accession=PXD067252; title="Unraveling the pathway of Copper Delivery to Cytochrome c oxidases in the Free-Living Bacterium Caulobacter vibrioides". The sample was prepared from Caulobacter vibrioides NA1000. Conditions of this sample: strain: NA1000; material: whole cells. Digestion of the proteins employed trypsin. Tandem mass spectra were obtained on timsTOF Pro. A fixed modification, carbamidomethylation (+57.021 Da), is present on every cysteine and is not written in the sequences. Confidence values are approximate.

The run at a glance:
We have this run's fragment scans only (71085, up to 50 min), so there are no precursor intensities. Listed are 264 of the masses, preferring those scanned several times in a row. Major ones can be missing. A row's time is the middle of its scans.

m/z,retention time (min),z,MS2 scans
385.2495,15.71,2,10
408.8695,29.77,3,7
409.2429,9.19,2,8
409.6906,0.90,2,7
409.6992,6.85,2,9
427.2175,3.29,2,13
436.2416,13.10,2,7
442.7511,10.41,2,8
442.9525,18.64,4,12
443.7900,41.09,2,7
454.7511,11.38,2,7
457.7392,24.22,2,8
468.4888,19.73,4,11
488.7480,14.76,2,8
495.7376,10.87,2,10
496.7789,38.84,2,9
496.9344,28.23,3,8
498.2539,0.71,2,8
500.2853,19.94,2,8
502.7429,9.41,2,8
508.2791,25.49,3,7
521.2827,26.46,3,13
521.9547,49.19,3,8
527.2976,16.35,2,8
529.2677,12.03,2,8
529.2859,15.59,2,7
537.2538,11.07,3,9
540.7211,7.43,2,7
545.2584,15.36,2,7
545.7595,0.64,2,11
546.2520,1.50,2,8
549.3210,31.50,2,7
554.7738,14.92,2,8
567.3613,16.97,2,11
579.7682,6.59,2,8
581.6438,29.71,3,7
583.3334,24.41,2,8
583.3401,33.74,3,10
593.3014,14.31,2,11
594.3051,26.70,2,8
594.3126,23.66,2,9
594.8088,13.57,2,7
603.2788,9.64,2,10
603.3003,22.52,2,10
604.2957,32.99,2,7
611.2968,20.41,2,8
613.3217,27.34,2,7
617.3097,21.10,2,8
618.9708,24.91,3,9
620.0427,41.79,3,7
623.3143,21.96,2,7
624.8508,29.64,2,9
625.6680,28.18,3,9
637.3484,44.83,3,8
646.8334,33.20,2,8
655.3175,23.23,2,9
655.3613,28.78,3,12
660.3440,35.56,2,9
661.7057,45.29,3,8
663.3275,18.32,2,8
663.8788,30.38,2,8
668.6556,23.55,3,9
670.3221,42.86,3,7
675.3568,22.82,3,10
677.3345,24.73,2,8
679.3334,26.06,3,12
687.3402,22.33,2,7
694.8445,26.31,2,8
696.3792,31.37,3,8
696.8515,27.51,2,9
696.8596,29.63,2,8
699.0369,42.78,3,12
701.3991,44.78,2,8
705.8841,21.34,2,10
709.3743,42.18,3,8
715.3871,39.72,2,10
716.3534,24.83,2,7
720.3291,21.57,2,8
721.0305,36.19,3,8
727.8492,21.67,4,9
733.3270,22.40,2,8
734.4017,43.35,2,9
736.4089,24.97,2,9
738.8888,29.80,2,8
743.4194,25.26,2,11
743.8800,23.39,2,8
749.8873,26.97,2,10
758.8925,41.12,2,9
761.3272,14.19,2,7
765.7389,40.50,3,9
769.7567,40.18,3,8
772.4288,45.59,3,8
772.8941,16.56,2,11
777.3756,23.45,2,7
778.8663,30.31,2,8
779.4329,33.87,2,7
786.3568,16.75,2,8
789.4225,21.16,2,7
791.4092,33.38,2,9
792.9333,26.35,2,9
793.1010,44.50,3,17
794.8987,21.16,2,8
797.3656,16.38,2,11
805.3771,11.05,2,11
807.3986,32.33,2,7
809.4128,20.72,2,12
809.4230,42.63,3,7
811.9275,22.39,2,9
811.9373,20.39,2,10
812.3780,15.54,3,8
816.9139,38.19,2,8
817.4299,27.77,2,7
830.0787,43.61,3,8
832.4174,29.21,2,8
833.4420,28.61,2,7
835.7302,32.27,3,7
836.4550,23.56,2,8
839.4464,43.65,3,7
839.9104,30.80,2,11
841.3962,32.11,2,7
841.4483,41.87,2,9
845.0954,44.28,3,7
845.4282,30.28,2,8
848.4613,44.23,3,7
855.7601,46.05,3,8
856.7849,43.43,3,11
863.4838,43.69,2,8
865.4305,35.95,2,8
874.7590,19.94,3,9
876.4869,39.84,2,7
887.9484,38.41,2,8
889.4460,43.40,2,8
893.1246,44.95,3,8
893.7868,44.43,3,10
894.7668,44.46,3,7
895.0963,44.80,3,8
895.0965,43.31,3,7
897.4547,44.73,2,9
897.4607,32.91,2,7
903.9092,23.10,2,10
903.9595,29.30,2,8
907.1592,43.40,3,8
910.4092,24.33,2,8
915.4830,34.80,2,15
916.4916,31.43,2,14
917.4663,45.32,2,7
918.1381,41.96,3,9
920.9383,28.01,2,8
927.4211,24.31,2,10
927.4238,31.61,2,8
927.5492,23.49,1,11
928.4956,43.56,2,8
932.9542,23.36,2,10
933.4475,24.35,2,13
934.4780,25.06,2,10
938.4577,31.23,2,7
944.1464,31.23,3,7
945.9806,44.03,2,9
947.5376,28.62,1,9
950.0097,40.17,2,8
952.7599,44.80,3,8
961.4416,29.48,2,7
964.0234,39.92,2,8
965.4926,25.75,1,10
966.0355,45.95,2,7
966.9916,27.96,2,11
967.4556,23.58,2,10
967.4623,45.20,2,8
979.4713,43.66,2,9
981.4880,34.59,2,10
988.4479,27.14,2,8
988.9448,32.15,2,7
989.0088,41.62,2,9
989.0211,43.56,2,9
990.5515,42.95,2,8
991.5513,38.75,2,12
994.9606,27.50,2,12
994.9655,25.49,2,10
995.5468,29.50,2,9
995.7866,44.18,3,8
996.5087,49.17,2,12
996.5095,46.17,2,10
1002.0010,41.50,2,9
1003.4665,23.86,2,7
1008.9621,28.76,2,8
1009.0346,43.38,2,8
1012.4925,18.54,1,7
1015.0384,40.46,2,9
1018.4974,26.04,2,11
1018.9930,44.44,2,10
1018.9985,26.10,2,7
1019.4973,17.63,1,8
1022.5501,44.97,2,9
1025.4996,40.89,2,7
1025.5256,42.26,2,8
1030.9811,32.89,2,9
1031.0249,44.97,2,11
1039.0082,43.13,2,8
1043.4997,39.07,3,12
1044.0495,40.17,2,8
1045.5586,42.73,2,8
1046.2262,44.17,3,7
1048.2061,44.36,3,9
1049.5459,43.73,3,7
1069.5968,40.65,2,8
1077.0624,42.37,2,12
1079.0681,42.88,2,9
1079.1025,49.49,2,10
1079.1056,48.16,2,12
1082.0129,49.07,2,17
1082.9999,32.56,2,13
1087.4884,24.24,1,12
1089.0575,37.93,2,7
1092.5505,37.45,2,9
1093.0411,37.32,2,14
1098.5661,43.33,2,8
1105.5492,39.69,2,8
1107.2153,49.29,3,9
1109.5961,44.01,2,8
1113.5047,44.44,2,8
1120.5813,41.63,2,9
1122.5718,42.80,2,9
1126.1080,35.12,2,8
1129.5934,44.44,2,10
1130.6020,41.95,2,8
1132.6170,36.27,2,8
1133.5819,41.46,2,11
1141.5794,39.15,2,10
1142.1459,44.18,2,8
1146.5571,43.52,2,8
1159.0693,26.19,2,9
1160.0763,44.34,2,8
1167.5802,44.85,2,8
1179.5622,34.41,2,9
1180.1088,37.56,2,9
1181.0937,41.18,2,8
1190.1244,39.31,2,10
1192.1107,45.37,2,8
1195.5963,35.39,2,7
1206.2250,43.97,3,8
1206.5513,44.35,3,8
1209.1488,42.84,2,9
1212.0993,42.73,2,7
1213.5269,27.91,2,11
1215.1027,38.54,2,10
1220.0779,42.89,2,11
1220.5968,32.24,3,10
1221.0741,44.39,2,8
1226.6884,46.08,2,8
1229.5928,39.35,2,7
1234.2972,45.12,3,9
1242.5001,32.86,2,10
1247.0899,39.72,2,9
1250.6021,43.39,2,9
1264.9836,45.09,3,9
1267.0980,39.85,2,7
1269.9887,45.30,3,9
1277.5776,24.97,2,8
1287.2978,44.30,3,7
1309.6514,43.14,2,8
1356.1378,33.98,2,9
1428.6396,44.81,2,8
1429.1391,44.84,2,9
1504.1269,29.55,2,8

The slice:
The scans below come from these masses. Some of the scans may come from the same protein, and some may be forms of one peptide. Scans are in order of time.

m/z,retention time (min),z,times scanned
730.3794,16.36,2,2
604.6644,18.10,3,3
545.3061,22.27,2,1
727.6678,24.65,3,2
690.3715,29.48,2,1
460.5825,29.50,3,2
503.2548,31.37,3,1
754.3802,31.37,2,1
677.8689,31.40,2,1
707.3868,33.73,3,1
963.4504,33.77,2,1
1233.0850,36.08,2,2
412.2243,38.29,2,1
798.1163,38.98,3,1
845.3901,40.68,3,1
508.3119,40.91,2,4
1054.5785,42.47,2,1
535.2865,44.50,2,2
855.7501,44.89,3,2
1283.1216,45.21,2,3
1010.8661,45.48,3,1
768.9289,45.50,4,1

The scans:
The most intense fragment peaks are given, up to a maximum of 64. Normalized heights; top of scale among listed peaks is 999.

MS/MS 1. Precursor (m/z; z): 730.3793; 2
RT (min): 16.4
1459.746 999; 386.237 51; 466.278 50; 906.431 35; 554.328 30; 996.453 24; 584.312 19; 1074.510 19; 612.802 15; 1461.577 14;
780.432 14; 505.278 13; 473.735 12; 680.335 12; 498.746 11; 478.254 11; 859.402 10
Sequence: ARPEPEPEPAPAAK
Conf.: 0.60
Protein: DNA translocase FtsK (ftsK, Q9A262), if the peptide is right
Labelled peaks: 386.237 y4, 554.328 y6, 612.802 b12-18^2+, 680.335 b6, 780.432 y8, 906.431 b8, 1074.510 b10, 1459.746 p

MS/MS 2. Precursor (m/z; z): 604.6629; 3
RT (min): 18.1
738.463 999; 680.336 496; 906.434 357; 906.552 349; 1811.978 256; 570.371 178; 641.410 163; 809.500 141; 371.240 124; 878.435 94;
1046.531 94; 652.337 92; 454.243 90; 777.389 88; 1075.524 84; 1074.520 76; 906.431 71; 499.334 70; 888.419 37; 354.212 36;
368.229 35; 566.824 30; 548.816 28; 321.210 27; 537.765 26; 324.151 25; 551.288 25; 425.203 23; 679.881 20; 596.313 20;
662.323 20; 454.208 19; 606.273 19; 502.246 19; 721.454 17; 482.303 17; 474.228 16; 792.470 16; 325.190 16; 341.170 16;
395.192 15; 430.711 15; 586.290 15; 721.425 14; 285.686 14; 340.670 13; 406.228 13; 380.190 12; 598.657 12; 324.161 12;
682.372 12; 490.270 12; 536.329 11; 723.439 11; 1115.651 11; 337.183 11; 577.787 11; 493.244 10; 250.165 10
Sequence: ARPEPEPEPAPAAKPVR
Conf.: 0.99
Protein: DNA translocase FtsK (ftsK, Q9A262)
Labelled peaks: 285.686 y5^2+, 321.210 y6^2+, 340.670 b6^2+, 354.212 y3-17, 368.229 internal-PAAK, 371.240 y3, 380.190 b7-18^2+, 395.192 internal-PEPA, 454.243 b4, 482.303 y4-17, 493.244 b9-18^2+, 499.334 y4, 502.246 b9^2+, 537.765 b10^2+, 551.288 b5, 566.824 y11^2+, 570.371 y5, 586.290 b11^2+, 598.657 p-18^3+, 641.410 y6, 652.337 a6, 662.323 b6-18, 679.881 y13^2+, 680.336 b6, 738.463 y7, 777.389 b7, 792.470 y8-17, 809.500 y8, 878.435 a8, 888.419 b8-18, 906.431 b8, 906.552 y9, 1046.531 a10, 1074.520 b10, 1075.524 b10 13C, 1811.978 p

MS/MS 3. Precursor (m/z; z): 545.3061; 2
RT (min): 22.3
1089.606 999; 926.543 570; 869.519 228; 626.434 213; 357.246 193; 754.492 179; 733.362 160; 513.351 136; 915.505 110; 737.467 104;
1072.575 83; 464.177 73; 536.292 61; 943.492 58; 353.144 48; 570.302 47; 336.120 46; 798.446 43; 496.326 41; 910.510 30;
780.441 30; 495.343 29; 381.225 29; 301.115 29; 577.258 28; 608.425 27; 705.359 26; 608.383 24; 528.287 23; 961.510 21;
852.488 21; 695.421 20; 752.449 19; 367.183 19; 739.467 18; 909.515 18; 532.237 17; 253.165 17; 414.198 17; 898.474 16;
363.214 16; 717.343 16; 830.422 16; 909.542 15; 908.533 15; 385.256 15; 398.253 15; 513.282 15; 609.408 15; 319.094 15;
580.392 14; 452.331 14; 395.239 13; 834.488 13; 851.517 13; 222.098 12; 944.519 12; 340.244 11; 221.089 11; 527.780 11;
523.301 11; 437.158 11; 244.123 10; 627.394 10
Sequence: YGDQLRPLK
Conf.: 0.99
Protein: Chitooligosaccharide deacetylase (CCNA_01180, A0A0H3C7H9)
Labelled peaks: 221.089 b2, 301.115 internal-GDQ, 336.120 b3, 357.246 y3, 367.183 b6^2+, 398.253 internal-QLR, 414.198 internal-GDQL, 464.177 b4, 495.343 y4-18, 496.326 y4-17, 513.351 y4, 536.292 p-18^2+, 577.258 b5, 609.408 y5-17, 626.434 y5, 733.362 b6, 737.467 y6-17, 754.492 y6, 830.422 b7, 851.517 y7-18, 852.488 y7-17, 869.519 y7, 908.533 y8-18, 909.515 y8-17, 909.542 y8-18 13C, 915.505 a8, 926.543 y8, 943.492 b8, 1089.606 p

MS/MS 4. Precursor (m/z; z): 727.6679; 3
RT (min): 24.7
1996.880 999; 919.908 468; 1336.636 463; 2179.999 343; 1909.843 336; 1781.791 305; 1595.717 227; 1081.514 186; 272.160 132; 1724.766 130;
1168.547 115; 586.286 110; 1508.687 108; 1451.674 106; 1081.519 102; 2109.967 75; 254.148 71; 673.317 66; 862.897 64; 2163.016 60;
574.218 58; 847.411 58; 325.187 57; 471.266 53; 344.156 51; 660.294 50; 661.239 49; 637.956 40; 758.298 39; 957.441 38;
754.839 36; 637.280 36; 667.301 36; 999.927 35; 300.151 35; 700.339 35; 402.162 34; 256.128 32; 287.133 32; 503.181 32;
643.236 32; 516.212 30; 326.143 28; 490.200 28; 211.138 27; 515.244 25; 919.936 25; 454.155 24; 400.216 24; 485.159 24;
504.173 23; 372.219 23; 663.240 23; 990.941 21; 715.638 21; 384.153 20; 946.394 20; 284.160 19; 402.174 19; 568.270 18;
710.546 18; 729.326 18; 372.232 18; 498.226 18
Sequence: AISAGGESGDPASPHFNDQAPR
Conf.: 0.99
Protein: Chitooligosaccharide deacetylase (CCNA_01180, A0A0H3C7H9)
Labelled peaks: 254.148 b3-18, 256.128 internal-PAS, 272.160 b3, 325.187 b4-18, 400.216 b5, 471.266 y4, 568.270 b7-18, 586.286 b7, 673.317 b8, 700.339 y6, 754.839 y14^2+, 847.411 y7, 862.897 y16^2+, 919.908 b19^2+, 1081.519 y9, 1168.547 y10, 1336.636 y12, 1451.674 y13, 1508.687 y14, 1595.717 b17, 1724.766 y16, 1781.791 y17, 1909.843 b20, 1996.880 y20, 2109.967 y21

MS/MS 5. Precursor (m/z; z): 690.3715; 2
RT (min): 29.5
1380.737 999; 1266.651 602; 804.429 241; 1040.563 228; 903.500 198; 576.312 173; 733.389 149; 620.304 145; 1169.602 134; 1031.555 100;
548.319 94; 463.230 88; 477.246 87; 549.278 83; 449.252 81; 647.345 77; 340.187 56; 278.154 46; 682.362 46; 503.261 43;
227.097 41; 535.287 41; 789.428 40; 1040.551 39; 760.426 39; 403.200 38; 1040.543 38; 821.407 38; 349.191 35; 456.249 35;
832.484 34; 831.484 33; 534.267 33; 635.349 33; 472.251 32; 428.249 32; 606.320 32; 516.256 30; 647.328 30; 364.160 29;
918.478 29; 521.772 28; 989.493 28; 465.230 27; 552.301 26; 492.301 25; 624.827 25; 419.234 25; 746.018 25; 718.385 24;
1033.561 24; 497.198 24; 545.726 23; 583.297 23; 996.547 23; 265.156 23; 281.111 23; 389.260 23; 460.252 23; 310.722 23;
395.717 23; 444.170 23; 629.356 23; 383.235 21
Sequence: IPEHVALAAEAMK
Conf.: 0.99
Protein: NADPH-dependent FMN reductase ArsH (CCNA_01574, A0A0H3C6Z4)
Labelled peaks: 278.154 y2, 340.187 b3, 349.191 y3, 364.160 internal-PEH, 449.252 a4, 463.230 internal-PEHV, 477.246 b4, 534.267 internal-PEHVA, 548.319 a5, 549.278 y5, 576.312 b5, 620.304 y6, 624.827 y12-18^2+, 647.345 b6, 733.389 y7, 760.426 b7, 804.429 y8, 831.484 b8, 832.484 b8 13C, 903.500 y9, 1031.555 b10, 1040.551 y10, 1169.602 y11, 1266.651 y12

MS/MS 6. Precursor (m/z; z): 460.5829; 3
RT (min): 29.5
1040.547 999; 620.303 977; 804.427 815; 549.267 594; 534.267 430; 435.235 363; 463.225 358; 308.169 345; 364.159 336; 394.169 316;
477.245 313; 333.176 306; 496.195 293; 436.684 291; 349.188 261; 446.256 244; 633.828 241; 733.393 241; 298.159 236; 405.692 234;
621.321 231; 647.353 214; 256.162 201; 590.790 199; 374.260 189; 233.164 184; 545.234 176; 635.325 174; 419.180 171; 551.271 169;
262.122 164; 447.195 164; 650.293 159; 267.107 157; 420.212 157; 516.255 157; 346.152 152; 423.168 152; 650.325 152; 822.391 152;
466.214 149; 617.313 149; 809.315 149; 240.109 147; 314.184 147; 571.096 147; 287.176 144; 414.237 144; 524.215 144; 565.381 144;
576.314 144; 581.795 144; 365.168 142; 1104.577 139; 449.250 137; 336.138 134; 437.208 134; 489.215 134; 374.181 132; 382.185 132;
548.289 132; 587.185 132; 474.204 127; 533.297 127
The same neutral mass as scan 5, at another charge and at about the same time. Shared peaks include scan 5's b5, b6, y3, y5, y6, y7, y8 and y10.
Sequence: IPEHVALAAEAMK
Conf.: 0.99
Protein: NADPH-dependent FMN reductase ArsH (CCNA_01574, A0A0H3C6Z4)
Labelled peaks: 308.169 internal-HVA, 346.152 internal-PEH-18, 349.188 y3, 364.159 internal-PEH, 449.250 a4, 463.225 internal-PEHV, 477.245 b4, 534.267 internal-PEHVA, 549.267 y5, 576.314 b5, 617.313 b12^2+, 620.303 y6, 633.828 y12^2+, 647.353 b6, 733.393 y7, 804.427 y8, 1040.547 y10

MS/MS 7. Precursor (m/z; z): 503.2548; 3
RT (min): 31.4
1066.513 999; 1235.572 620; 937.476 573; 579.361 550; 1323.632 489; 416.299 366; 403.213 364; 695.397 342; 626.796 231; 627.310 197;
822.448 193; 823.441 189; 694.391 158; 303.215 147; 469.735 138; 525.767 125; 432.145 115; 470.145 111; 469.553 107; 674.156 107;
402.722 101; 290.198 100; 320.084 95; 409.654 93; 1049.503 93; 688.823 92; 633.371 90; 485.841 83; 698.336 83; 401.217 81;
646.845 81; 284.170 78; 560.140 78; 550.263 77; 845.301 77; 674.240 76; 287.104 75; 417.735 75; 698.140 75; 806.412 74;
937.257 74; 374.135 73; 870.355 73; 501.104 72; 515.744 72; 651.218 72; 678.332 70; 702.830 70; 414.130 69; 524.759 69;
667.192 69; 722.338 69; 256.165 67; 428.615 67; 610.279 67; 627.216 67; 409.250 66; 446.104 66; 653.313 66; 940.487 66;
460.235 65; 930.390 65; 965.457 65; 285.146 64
Sequence: LAAWEDQDYLKR
Conf.: 0.99
Protein: Histidinol-phosphate aminotransferase 2 (hisC2, Q9A5B6)
Labelled peaks: 256.165 b3, 303.215 y2, 402.722 y6-18^2+, 403.213 y6-17^2+, 416.299 y3, 460.235 y7-18^2+, 524.759 y8-18^2+, 579.361 y4, 626.796 y9^2+, 653.313 y10-18^2+, 688.823 y11-18^2+, 694.391 y5, 822.448 y6, 937.476 y7, 1049.503 y8-17, 1066.513 y8, 1235.572 y9-17, 1323.632 y10

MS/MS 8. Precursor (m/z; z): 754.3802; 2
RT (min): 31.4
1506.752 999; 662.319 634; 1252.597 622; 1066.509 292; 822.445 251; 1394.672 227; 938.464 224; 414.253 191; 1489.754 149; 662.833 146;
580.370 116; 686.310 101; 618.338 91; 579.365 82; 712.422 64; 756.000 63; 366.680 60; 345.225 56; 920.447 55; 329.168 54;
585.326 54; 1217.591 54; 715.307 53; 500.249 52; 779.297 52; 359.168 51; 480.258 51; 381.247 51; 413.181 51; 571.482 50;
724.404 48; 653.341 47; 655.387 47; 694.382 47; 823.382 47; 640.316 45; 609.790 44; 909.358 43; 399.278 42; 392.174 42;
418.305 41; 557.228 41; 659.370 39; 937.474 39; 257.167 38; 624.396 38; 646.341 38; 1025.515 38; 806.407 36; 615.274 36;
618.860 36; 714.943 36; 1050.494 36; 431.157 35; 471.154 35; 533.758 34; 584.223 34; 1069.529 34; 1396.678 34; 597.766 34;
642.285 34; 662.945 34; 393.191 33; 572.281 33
The same neutral mass as scan 7, in a different charge state and at about the same time. Shared peaks include that scan's y4, y5, y6, y7 and y8.
Sequence: LAAWEDQDYLKR
Conf.: 0.99
Protein: Histidinol-phosphate aminotransferase 2 (hisC2, Q9A5B6)
Labelled peaks: 399.278 y3-17, 431.157 internal-WED, 533.758 y8^2+, 579.365 y4, 662.319 y10^2+, 686.310 b6, 694.382 y5, 822.445 y6, 920.447 y7-17, 937.474 y7, 1066.509 y8, 1252.597 y9, 1394.672 y11

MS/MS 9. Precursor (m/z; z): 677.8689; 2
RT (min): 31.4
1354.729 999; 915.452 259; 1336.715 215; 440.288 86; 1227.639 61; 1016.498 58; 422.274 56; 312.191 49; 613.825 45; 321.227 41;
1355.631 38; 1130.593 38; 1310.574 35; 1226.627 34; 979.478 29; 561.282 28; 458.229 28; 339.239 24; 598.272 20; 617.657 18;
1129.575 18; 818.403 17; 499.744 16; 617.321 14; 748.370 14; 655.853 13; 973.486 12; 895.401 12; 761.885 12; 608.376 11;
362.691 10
Sequence: KPLTPAWASPMR
Conf.: 0.99
Protein: Histidinol-phosphate aminotransferase 2 (hisC2, Q9A5B6)
Labelled peaks: 312.191 internal-PLT, 321.227 b3-18, 339.239 b3, 422.274 b4-18, 440.288 b4, 458.229 y8^2+, 499.744 y9-18^2+, 561.282 y5, 608.376 b6, 613.825 y11^2+, 818.403 y7, 915.452 y8, 1016.498 y9, 1129.575 y10, 1226.627 y11, 1354.729 p

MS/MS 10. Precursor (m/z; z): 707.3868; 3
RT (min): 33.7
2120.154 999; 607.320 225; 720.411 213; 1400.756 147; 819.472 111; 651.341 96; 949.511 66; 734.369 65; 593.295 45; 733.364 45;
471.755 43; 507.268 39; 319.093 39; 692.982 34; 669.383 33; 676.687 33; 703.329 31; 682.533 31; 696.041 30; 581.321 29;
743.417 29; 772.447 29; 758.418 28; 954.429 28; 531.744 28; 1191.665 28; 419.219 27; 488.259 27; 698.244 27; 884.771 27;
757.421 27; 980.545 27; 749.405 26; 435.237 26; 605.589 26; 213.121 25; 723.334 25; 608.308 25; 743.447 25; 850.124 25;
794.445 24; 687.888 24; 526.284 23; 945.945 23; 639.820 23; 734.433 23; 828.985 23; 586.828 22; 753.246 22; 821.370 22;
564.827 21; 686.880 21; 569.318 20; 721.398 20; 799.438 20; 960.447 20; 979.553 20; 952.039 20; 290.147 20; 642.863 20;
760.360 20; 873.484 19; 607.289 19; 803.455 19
Sequence: YGDQLRPLKTEVITAPYR
Conf.: 0.90
Protein: Chitooligosaccharide deacetylase (CCNA_01180, A0A0H3C7H9)
Labelled peaks: 435.237 y3, 488.259 y4-18, 586.828 b10^2+, 607.320 y5, 651.341 b11^2+, 720.411 y6, 733.364 b6, 757.421 b13^2+, 772.447 y13^2+, 799.438 b14-17^2+, 819.472 y7, 828.985 y14^2+, 1400.756 b12, 2120.154 p

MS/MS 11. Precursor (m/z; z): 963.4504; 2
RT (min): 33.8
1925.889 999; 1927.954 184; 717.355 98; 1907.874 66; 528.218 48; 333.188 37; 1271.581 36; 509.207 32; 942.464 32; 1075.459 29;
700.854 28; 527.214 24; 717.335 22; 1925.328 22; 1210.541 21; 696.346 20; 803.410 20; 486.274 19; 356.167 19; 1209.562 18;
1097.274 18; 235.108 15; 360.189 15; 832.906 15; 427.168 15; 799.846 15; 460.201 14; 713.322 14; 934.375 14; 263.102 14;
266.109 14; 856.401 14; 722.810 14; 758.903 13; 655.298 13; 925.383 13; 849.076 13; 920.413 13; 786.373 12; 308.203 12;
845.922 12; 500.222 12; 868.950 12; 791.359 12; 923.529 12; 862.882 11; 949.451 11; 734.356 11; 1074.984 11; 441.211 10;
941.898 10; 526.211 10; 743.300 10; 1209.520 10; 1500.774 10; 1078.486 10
Sequence: FDYTKPVDGADPATDWK
Conf.: 0.90
Protein: Chitooligosaccharide deacetylase (CCNA_01180, A0A0H3C7H9)
Labelled peaks: 235.108 a2, 263.102 b2, 333.188 y2, 509.207 b4-18, 527.214 b4, 655.298 b5, 717.355 y6, 734.356 b6-18, 1075.459 y10, 1209.562 b11, 1271.581 y12, 1925.889 p

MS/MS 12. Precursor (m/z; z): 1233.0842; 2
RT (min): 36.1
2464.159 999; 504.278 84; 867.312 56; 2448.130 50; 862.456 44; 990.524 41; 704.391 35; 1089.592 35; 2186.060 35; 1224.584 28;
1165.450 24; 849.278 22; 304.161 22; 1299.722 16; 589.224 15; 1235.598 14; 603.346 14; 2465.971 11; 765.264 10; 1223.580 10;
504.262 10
Sequence: unknown
Part of the spectrum fits: DYSNDGGGTPSNPIVQSATVTVER, charge 2, m/z 1232.58; its peaks: 304.161 y2, 504.278 y4, 603.346 y5, 704.391 y6, 867.312 b9, 990.524 y9, 1089.592 y10, 1299.722 y12, 2186.060 y22

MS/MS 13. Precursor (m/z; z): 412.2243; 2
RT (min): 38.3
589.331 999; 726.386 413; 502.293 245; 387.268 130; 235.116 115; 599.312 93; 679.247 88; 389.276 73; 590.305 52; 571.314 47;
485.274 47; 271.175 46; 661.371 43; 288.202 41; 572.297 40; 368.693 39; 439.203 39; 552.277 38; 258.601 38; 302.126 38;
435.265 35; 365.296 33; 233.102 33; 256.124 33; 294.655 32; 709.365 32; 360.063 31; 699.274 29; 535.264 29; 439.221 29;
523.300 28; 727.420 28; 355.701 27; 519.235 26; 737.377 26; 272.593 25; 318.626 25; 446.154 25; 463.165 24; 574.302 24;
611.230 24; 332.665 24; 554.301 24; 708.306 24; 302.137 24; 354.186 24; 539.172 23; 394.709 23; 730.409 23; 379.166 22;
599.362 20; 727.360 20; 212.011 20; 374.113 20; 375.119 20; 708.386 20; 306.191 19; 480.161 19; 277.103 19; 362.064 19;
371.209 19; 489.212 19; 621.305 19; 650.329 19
Sequence: PHSDVLR
Conf.: 0.99
Protein: Histidinol-phosphate aminotransferase 2 (hisC2, Q9A5B6)
Labelled peaks: 235.116 b2, 271.175 y2-17, 288.202 y2, 387.268 y3, 485.274 y4-17, 502.293 y4, 571.314 y5-18, 572.297 y5-17, 589.331 y5, 708.386 y6-18, 709.365 y6-17, 726.386 y6

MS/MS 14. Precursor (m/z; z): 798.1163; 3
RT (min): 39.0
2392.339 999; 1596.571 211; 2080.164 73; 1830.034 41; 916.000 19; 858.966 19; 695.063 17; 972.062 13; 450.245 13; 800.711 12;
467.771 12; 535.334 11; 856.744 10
Sequence: AAGIHLIMATQRPSVDVITGTIK
Conf.: 0.60
Protein: DNA translocase FtsK (ftsK, Q9A262), if the peptide is right
Labelled peaks: 450.245 b5, 858.966 y16^2+, 972.062 y18^2+, 1830.034 y17, 2080.164 y19, 2392.339 p

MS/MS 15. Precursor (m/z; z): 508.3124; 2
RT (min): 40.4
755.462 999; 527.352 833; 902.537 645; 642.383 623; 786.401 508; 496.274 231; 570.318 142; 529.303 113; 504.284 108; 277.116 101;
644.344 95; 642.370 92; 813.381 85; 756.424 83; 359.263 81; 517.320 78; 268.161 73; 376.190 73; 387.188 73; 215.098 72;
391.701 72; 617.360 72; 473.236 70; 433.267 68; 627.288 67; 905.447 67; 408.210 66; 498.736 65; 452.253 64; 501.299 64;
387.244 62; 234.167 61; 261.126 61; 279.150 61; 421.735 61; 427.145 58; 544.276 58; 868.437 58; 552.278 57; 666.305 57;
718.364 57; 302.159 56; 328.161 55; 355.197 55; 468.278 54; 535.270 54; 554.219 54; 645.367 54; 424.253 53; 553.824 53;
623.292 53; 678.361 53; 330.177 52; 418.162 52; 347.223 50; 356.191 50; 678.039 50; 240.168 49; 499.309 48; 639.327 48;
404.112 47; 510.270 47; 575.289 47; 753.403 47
Sequence: LFIDPAVLK
Conf.: 0.99
Protein: Chitooligosaccharide deacetylase (CCNA_01180, A0A0H3C7H9)
Labelled peaks: 359.263 y3, 473.236 internal-FIDP, 499.309 p-18^2+, 527.352 y5, 642.383 y6, 755.462 y7, 756.424 b7, 902.537 y8

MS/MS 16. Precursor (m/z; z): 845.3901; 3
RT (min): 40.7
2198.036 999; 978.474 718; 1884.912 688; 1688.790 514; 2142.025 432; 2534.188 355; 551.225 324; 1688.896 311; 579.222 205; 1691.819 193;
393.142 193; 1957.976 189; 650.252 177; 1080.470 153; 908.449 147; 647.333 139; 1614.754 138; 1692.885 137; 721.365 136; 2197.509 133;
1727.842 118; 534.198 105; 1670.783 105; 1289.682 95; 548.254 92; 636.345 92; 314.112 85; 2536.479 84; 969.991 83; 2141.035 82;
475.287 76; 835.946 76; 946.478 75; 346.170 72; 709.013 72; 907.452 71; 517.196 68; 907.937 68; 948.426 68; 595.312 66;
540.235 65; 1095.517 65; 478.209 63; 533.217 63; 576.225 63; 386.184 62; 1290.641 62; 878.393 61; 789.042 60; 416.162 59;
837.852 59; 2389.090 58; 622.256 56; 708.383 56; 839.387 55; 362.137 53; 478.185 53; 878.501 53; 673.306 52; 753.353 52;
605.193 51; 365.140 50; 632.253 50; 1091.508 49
Sequence: GDYGWAASLLNHAVMADDGDKEAK
Conf.: 0.90
Protein: Alkyl sulfatase (CCNA_01609, A0A0H3C9V8)
Labelled peaks: 386.184 internal-GWAA, 393.142 b4, 475.287 y4, 478.209 internal-YGWA, 540.235 y10^2+, 551.225 a5, 579.222 b5, 632.253 b6-18, 647.333 y6, 650.252 b6, 839.387 p-18^3+, 878.393 b17-17^2+, 907.452 y17^2+, 948.426 y9, 978.474 y19^2+, 1091.508 y21-17^2+, 1884.912 y18, 2142.025 y20

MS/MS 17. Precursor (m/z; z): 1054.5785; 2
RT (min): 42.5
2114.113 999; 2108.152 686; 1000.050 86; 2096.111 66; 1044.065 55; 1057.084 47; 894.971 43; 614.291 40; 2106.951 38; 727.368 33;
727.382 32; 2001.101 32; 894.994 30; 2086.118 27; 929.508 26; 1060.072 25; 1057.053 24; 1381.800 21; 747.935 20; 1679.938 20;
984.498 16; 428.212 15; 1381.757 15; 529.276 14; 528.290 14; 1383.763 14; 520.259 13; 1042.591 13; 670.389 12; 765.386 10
Sequence: AQIDWIPLEIGSVRPTQGK
Conf.: 0.90
Protein: NADPH-dependent FMN reductase ArsH (CCNA_01574, A0A0H3C6Z4)
Labelled peaks: 428.212 b4, 614.291 b5, 727.382 b6, 747.935 y14^2+, 929.508 y9, 1042.591 y10, 1381.800 y13, 2108.152 p

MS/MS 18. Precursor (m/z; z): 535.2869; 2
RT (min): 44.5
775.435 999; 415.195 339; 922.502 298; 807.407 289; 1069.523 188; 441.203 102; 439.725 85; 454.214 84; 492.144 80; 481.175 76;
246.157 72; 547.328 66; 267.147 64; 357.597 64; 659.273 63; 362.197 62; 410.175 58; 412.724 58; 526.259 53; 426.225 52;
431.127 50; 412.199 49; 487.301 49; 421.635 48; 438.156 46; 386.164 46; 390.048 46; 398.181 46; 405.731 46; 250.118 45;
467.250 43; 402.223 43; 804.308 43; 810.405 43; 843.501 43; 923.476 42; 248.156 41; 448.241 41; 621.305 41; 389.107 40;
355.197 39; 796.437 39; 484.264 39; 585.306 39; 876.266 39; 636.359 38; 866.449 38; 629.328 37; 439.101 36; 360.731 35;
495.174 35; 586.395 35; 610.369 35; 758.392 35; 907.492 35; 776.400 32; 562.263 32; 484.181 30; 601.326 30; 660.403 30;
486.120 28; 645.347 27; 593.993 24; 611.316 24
Sequence: FFDLWITK
Conf.: 0.99
Protein: Type IV secretory pathway, VirB3 protein (CCNA_02500, A0A0H3C9Y0)
Labelled peaks: 248.156 y2, 267.147 a2, 410.175 b3, 415.195 internal-DLW, 547.328 y4, 562.263 internal-FDLW, 660.403 y5, 775.435 y6, 922.502 y7, 923.476 b7

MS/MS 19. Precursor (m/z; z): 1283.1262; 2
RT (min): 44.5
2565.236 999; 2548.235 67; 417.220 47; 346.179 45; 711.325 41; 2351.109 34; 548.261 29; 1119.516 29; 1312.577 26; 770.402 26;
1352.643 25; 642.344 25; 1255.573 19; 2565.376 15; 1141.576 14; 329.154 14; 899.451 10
Sequence: TILGEQGAEQLLGQGDMLYMAGGGR
Conf.: 0.90
Protein: DNA translocase FtsK (ftsK, Q9A262)
Labelled peaks: 329.154 y4-17, 346.179 y4, 417.220 y5, 548.261 y6, 642.344 b6, 711.325 y7, 770.402 b8, 899.451 b9, 1119.516 y22^2+, 1312.577 y13, 2351.109 y23, 2565.236 p

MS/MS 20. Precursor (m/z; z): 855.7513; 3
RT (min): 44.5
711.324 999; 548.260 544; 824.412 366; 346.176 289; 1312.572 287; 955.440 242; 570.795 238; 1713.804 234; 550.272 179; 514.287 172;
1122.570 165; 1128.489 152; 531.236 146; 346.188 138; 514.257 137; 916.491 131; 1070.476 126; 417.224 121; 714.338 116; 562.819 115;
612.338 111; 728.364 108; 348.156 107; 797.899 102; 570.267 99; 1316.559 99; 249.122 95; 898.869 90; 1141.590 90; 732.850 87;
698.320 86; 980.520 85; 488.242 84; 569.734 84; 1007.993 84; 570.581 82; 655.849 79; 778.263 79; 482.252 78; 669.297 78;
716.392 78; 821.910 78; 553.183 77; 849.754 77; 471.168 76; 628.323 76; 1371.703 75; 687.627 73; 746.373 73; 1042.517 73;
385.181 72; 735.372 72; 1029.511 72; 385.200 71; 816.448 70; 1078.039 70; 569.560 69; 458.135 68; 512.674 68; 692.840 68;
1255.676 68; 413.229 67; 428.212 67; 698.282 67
Same neutral mass as scan 19, in a different charge state and at about the same time. The peaks in common include that scan's y4, y5, y6, y7 and y13.
Sequence: TILGEQGAEQLLGQGDMLYMAGGGR
Conf.: 0.90
Protein: DNA translocase FtsK (ftsK, Q9A262)
Labelled peaks: 346.188 y4, 417.224 y5, 428.212 internal-LGEQ, 514.287 b5, 531.236 y6-17, 548.260 y6, 711.324 y7, 824.412 y8, 849.754 p-18^3+, 955.440 y9, 1070.476 y10, 1122.570 b11-18, 1312.572 y13

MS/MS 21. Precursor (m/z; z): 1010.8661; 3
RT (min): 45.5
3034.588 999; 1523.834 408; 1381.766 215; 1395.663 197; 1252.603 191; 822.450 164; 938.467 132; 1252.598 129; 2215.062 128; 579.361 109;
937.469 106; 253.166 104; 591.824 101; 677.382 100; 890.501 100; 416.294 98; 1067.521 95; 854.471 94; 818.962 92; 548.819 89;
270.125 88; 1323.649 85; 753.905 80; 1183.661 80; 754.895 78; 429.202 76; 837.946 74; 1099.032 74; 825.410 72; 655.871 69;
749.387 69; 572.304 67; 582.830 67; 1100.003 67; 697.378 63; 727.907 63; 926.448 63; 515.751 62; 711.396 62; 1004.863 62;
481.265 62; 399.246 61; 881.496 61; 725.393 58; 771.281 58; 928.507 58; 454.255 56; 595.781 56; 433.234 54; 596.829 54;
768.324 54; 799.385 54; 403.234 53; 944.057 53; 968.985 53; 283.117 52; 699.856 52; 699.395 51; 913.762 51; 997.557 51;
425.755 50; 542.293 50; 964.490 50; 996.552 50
Against scan 8, this peptide measures about 1522.83 Da heavier. Recurring here: that scan's y4, y6, y7 and y9.
Sequence: IRPPFNVTAVSQAAALAAWEDQDYLKR
Conf.: 0.90
Protein: Histidinol-phosphate aminotransferase 2 (hisC2, Q9A5B6)
Labelled peaks: 253.166 b2-17, 416.294 y3, 454.255 b8-18^2+, 579.361 y4, 582.830 b11-18^2+, 591.824 b11^2+, 655.871 b12^2+, 753.905 b15-17^2+, 818.962 b16^2+, 822.450 y6, 825.410 y14^2+, 854.471 b17^2+, 881.496 b18-17^2+, 937.469 y7, 996.552 b9, 997.557 b9 13C, 1004.863 p-18^3+, 1252.598 y9, 1323.649 y10, 1381.766 b13, 1523.834 b15

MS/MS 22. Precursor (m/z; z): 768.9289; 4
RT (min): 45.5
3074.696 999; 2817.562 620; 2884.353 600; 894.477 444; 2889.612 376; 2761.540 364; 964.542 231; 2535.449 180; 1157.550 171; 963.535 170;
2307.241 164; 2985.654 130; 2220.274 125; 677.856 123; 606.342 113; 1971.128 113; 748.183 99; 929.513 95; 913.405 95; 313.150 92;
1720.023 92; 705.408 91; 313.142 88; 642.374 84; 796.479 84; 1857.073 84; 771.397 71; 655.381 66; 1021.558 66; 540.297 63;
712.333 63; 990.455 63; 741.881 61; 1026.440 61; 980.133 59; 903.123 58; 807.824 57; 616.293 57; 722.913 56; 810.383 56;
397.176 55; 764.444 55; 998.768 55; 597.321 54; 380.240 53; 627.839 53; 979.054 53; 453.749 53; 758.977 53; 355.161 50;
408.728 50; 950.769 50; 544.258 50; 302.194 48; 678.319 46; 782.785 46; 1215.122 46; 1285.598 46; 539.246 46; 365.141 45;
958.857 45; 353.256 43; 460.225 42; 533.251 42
Sequence: SPAGPEATAAHLLHQGLIIRPTPVAGGWVR
Conf.: 0.90
Protein: Histidinol-phosphate aminotransferase 2 (hisC2, Q9A5B6)
Labelled peaks: 313.150 b4, 355.161 internal-AGPE, 539.246 b6, 764.444 y21^3+, 796.479 y15^2+, 963.535 y28^3+, 990.455 b11, 1021.558 y10-18, 1720.023 y16, 1857.073 y17, 2220.274 y20, 2817.562 y27, 2985.654 y29

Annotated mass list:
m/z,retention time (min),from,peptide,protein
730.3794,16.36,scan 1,ARPEPEPEPAPAAK (uncertain),"ftsK, if the peptide is right"
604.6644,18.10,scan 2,ARPEPEPEPAPAAKPVR,ftsK
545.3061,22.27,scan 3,YGDQLRPLK,Chitooligosaccharide deacetylase (A0A0H3C7H9)
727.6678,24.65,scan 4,AISAGGESGDPASPHFNDQAPR,Chitooligosaccharide deacetylase (A0A0H3C7H9)
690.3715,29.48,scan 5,IPEHVALAAEAMK,NADPH-dependent FMN reductase ArsH (A0A0H3C6Z4)
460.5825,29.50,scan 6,IPEHVALAAEAMK,NADPH-dependent FMN reductase ArsH (A0A0H3C6Z4)
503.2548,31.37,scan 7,LAAWEDQDYLKR,hisC2
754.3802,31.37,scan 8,LAAWEDQDYLKR,hisC2
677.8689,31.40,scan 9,KPLTPAWASPMR,hisC2
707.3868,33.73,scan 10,YGDQLRPLKTEVITAPYR,Chitooligosaccharide deacetylase (A0A0H3C7H9)
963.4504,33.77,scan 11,FDYTKPVDGADPATDWK,Chitooligosaccharide deacetylase (A0A0H3C7H9)
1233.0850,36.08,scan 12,no label,-
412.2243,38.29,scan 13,PHSDVLR,hisC2
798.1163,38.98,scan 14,AAGIHLIMATQRPSVDVITGTIK (uncertain),"ftsK, if the peptide is right"
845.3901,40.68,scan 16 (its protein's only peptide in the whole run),GDYGWAASLLNHAVMADDGDKEAK,Alkyl sulfatase (A0A0H3C9V8) (rests on one peptide)
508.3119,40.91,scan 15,LFIDPAVLK,Chitooligosaccharide deacetylase (A0A0H3C7H9)
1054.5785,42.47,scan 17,AQIDWIPLEIGSVRPTQGK,NADPH-dependent FMN reductase ArsH (A0A0H3C6Z4)
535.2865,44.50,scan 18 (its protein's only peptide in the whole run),FFDLWITK,"Type IV secretory pathway, VirB3 protein (A0A0H3C9Y0) (rests on one peptide)"
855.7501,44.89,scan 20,TILGEQGAEQLLGQGDMLYMAGGGR,ftsK
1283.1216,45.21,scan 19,TILGEQGAEQLLGQGDMLYMAGGGR,ftsK
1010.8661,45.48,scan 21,IRPPFNVTAVSQAAALAAWEDQDYLKR,hisC2
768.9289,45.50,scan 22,SPAGPEATAAHLLHQGLIIRPTPVAGGWVR,hisC2

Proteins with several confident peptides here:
- Scans 2, 19 and 20: 2 peptides of DNA translocase FtsK (ftsK, Q9A262). These scans cover residues 212-228 and 675-699 of its 819 residues. Scans 1 and 14 may belong here too.
- Scans 3, 4, 10, 11 and 15: 5 peptides of Chitooligosaccharide deacetylase (CCNA_01180, A0A0H3C7H9). These scans cover residues 100-108, 288-305, 400-416 and 676-697 of its 725 residues.
- Scans 5, 6 and 17: 2 peptides of NADPH-dependent FMN reductase ArsH (CCNA_01574, A0A0H3C6Z4). These scans cover residues 114-132 and 226-238 of its 244 residues.
- Scans 7, 8, 9, 13, 21 and 22: 5 peptides of Histidinol-phosphate aminotransferase 2 (hisC2, Q9A5B6). These scans cover residues 12-23, 83-89, 266-292 and 327-356 of its 378 residues.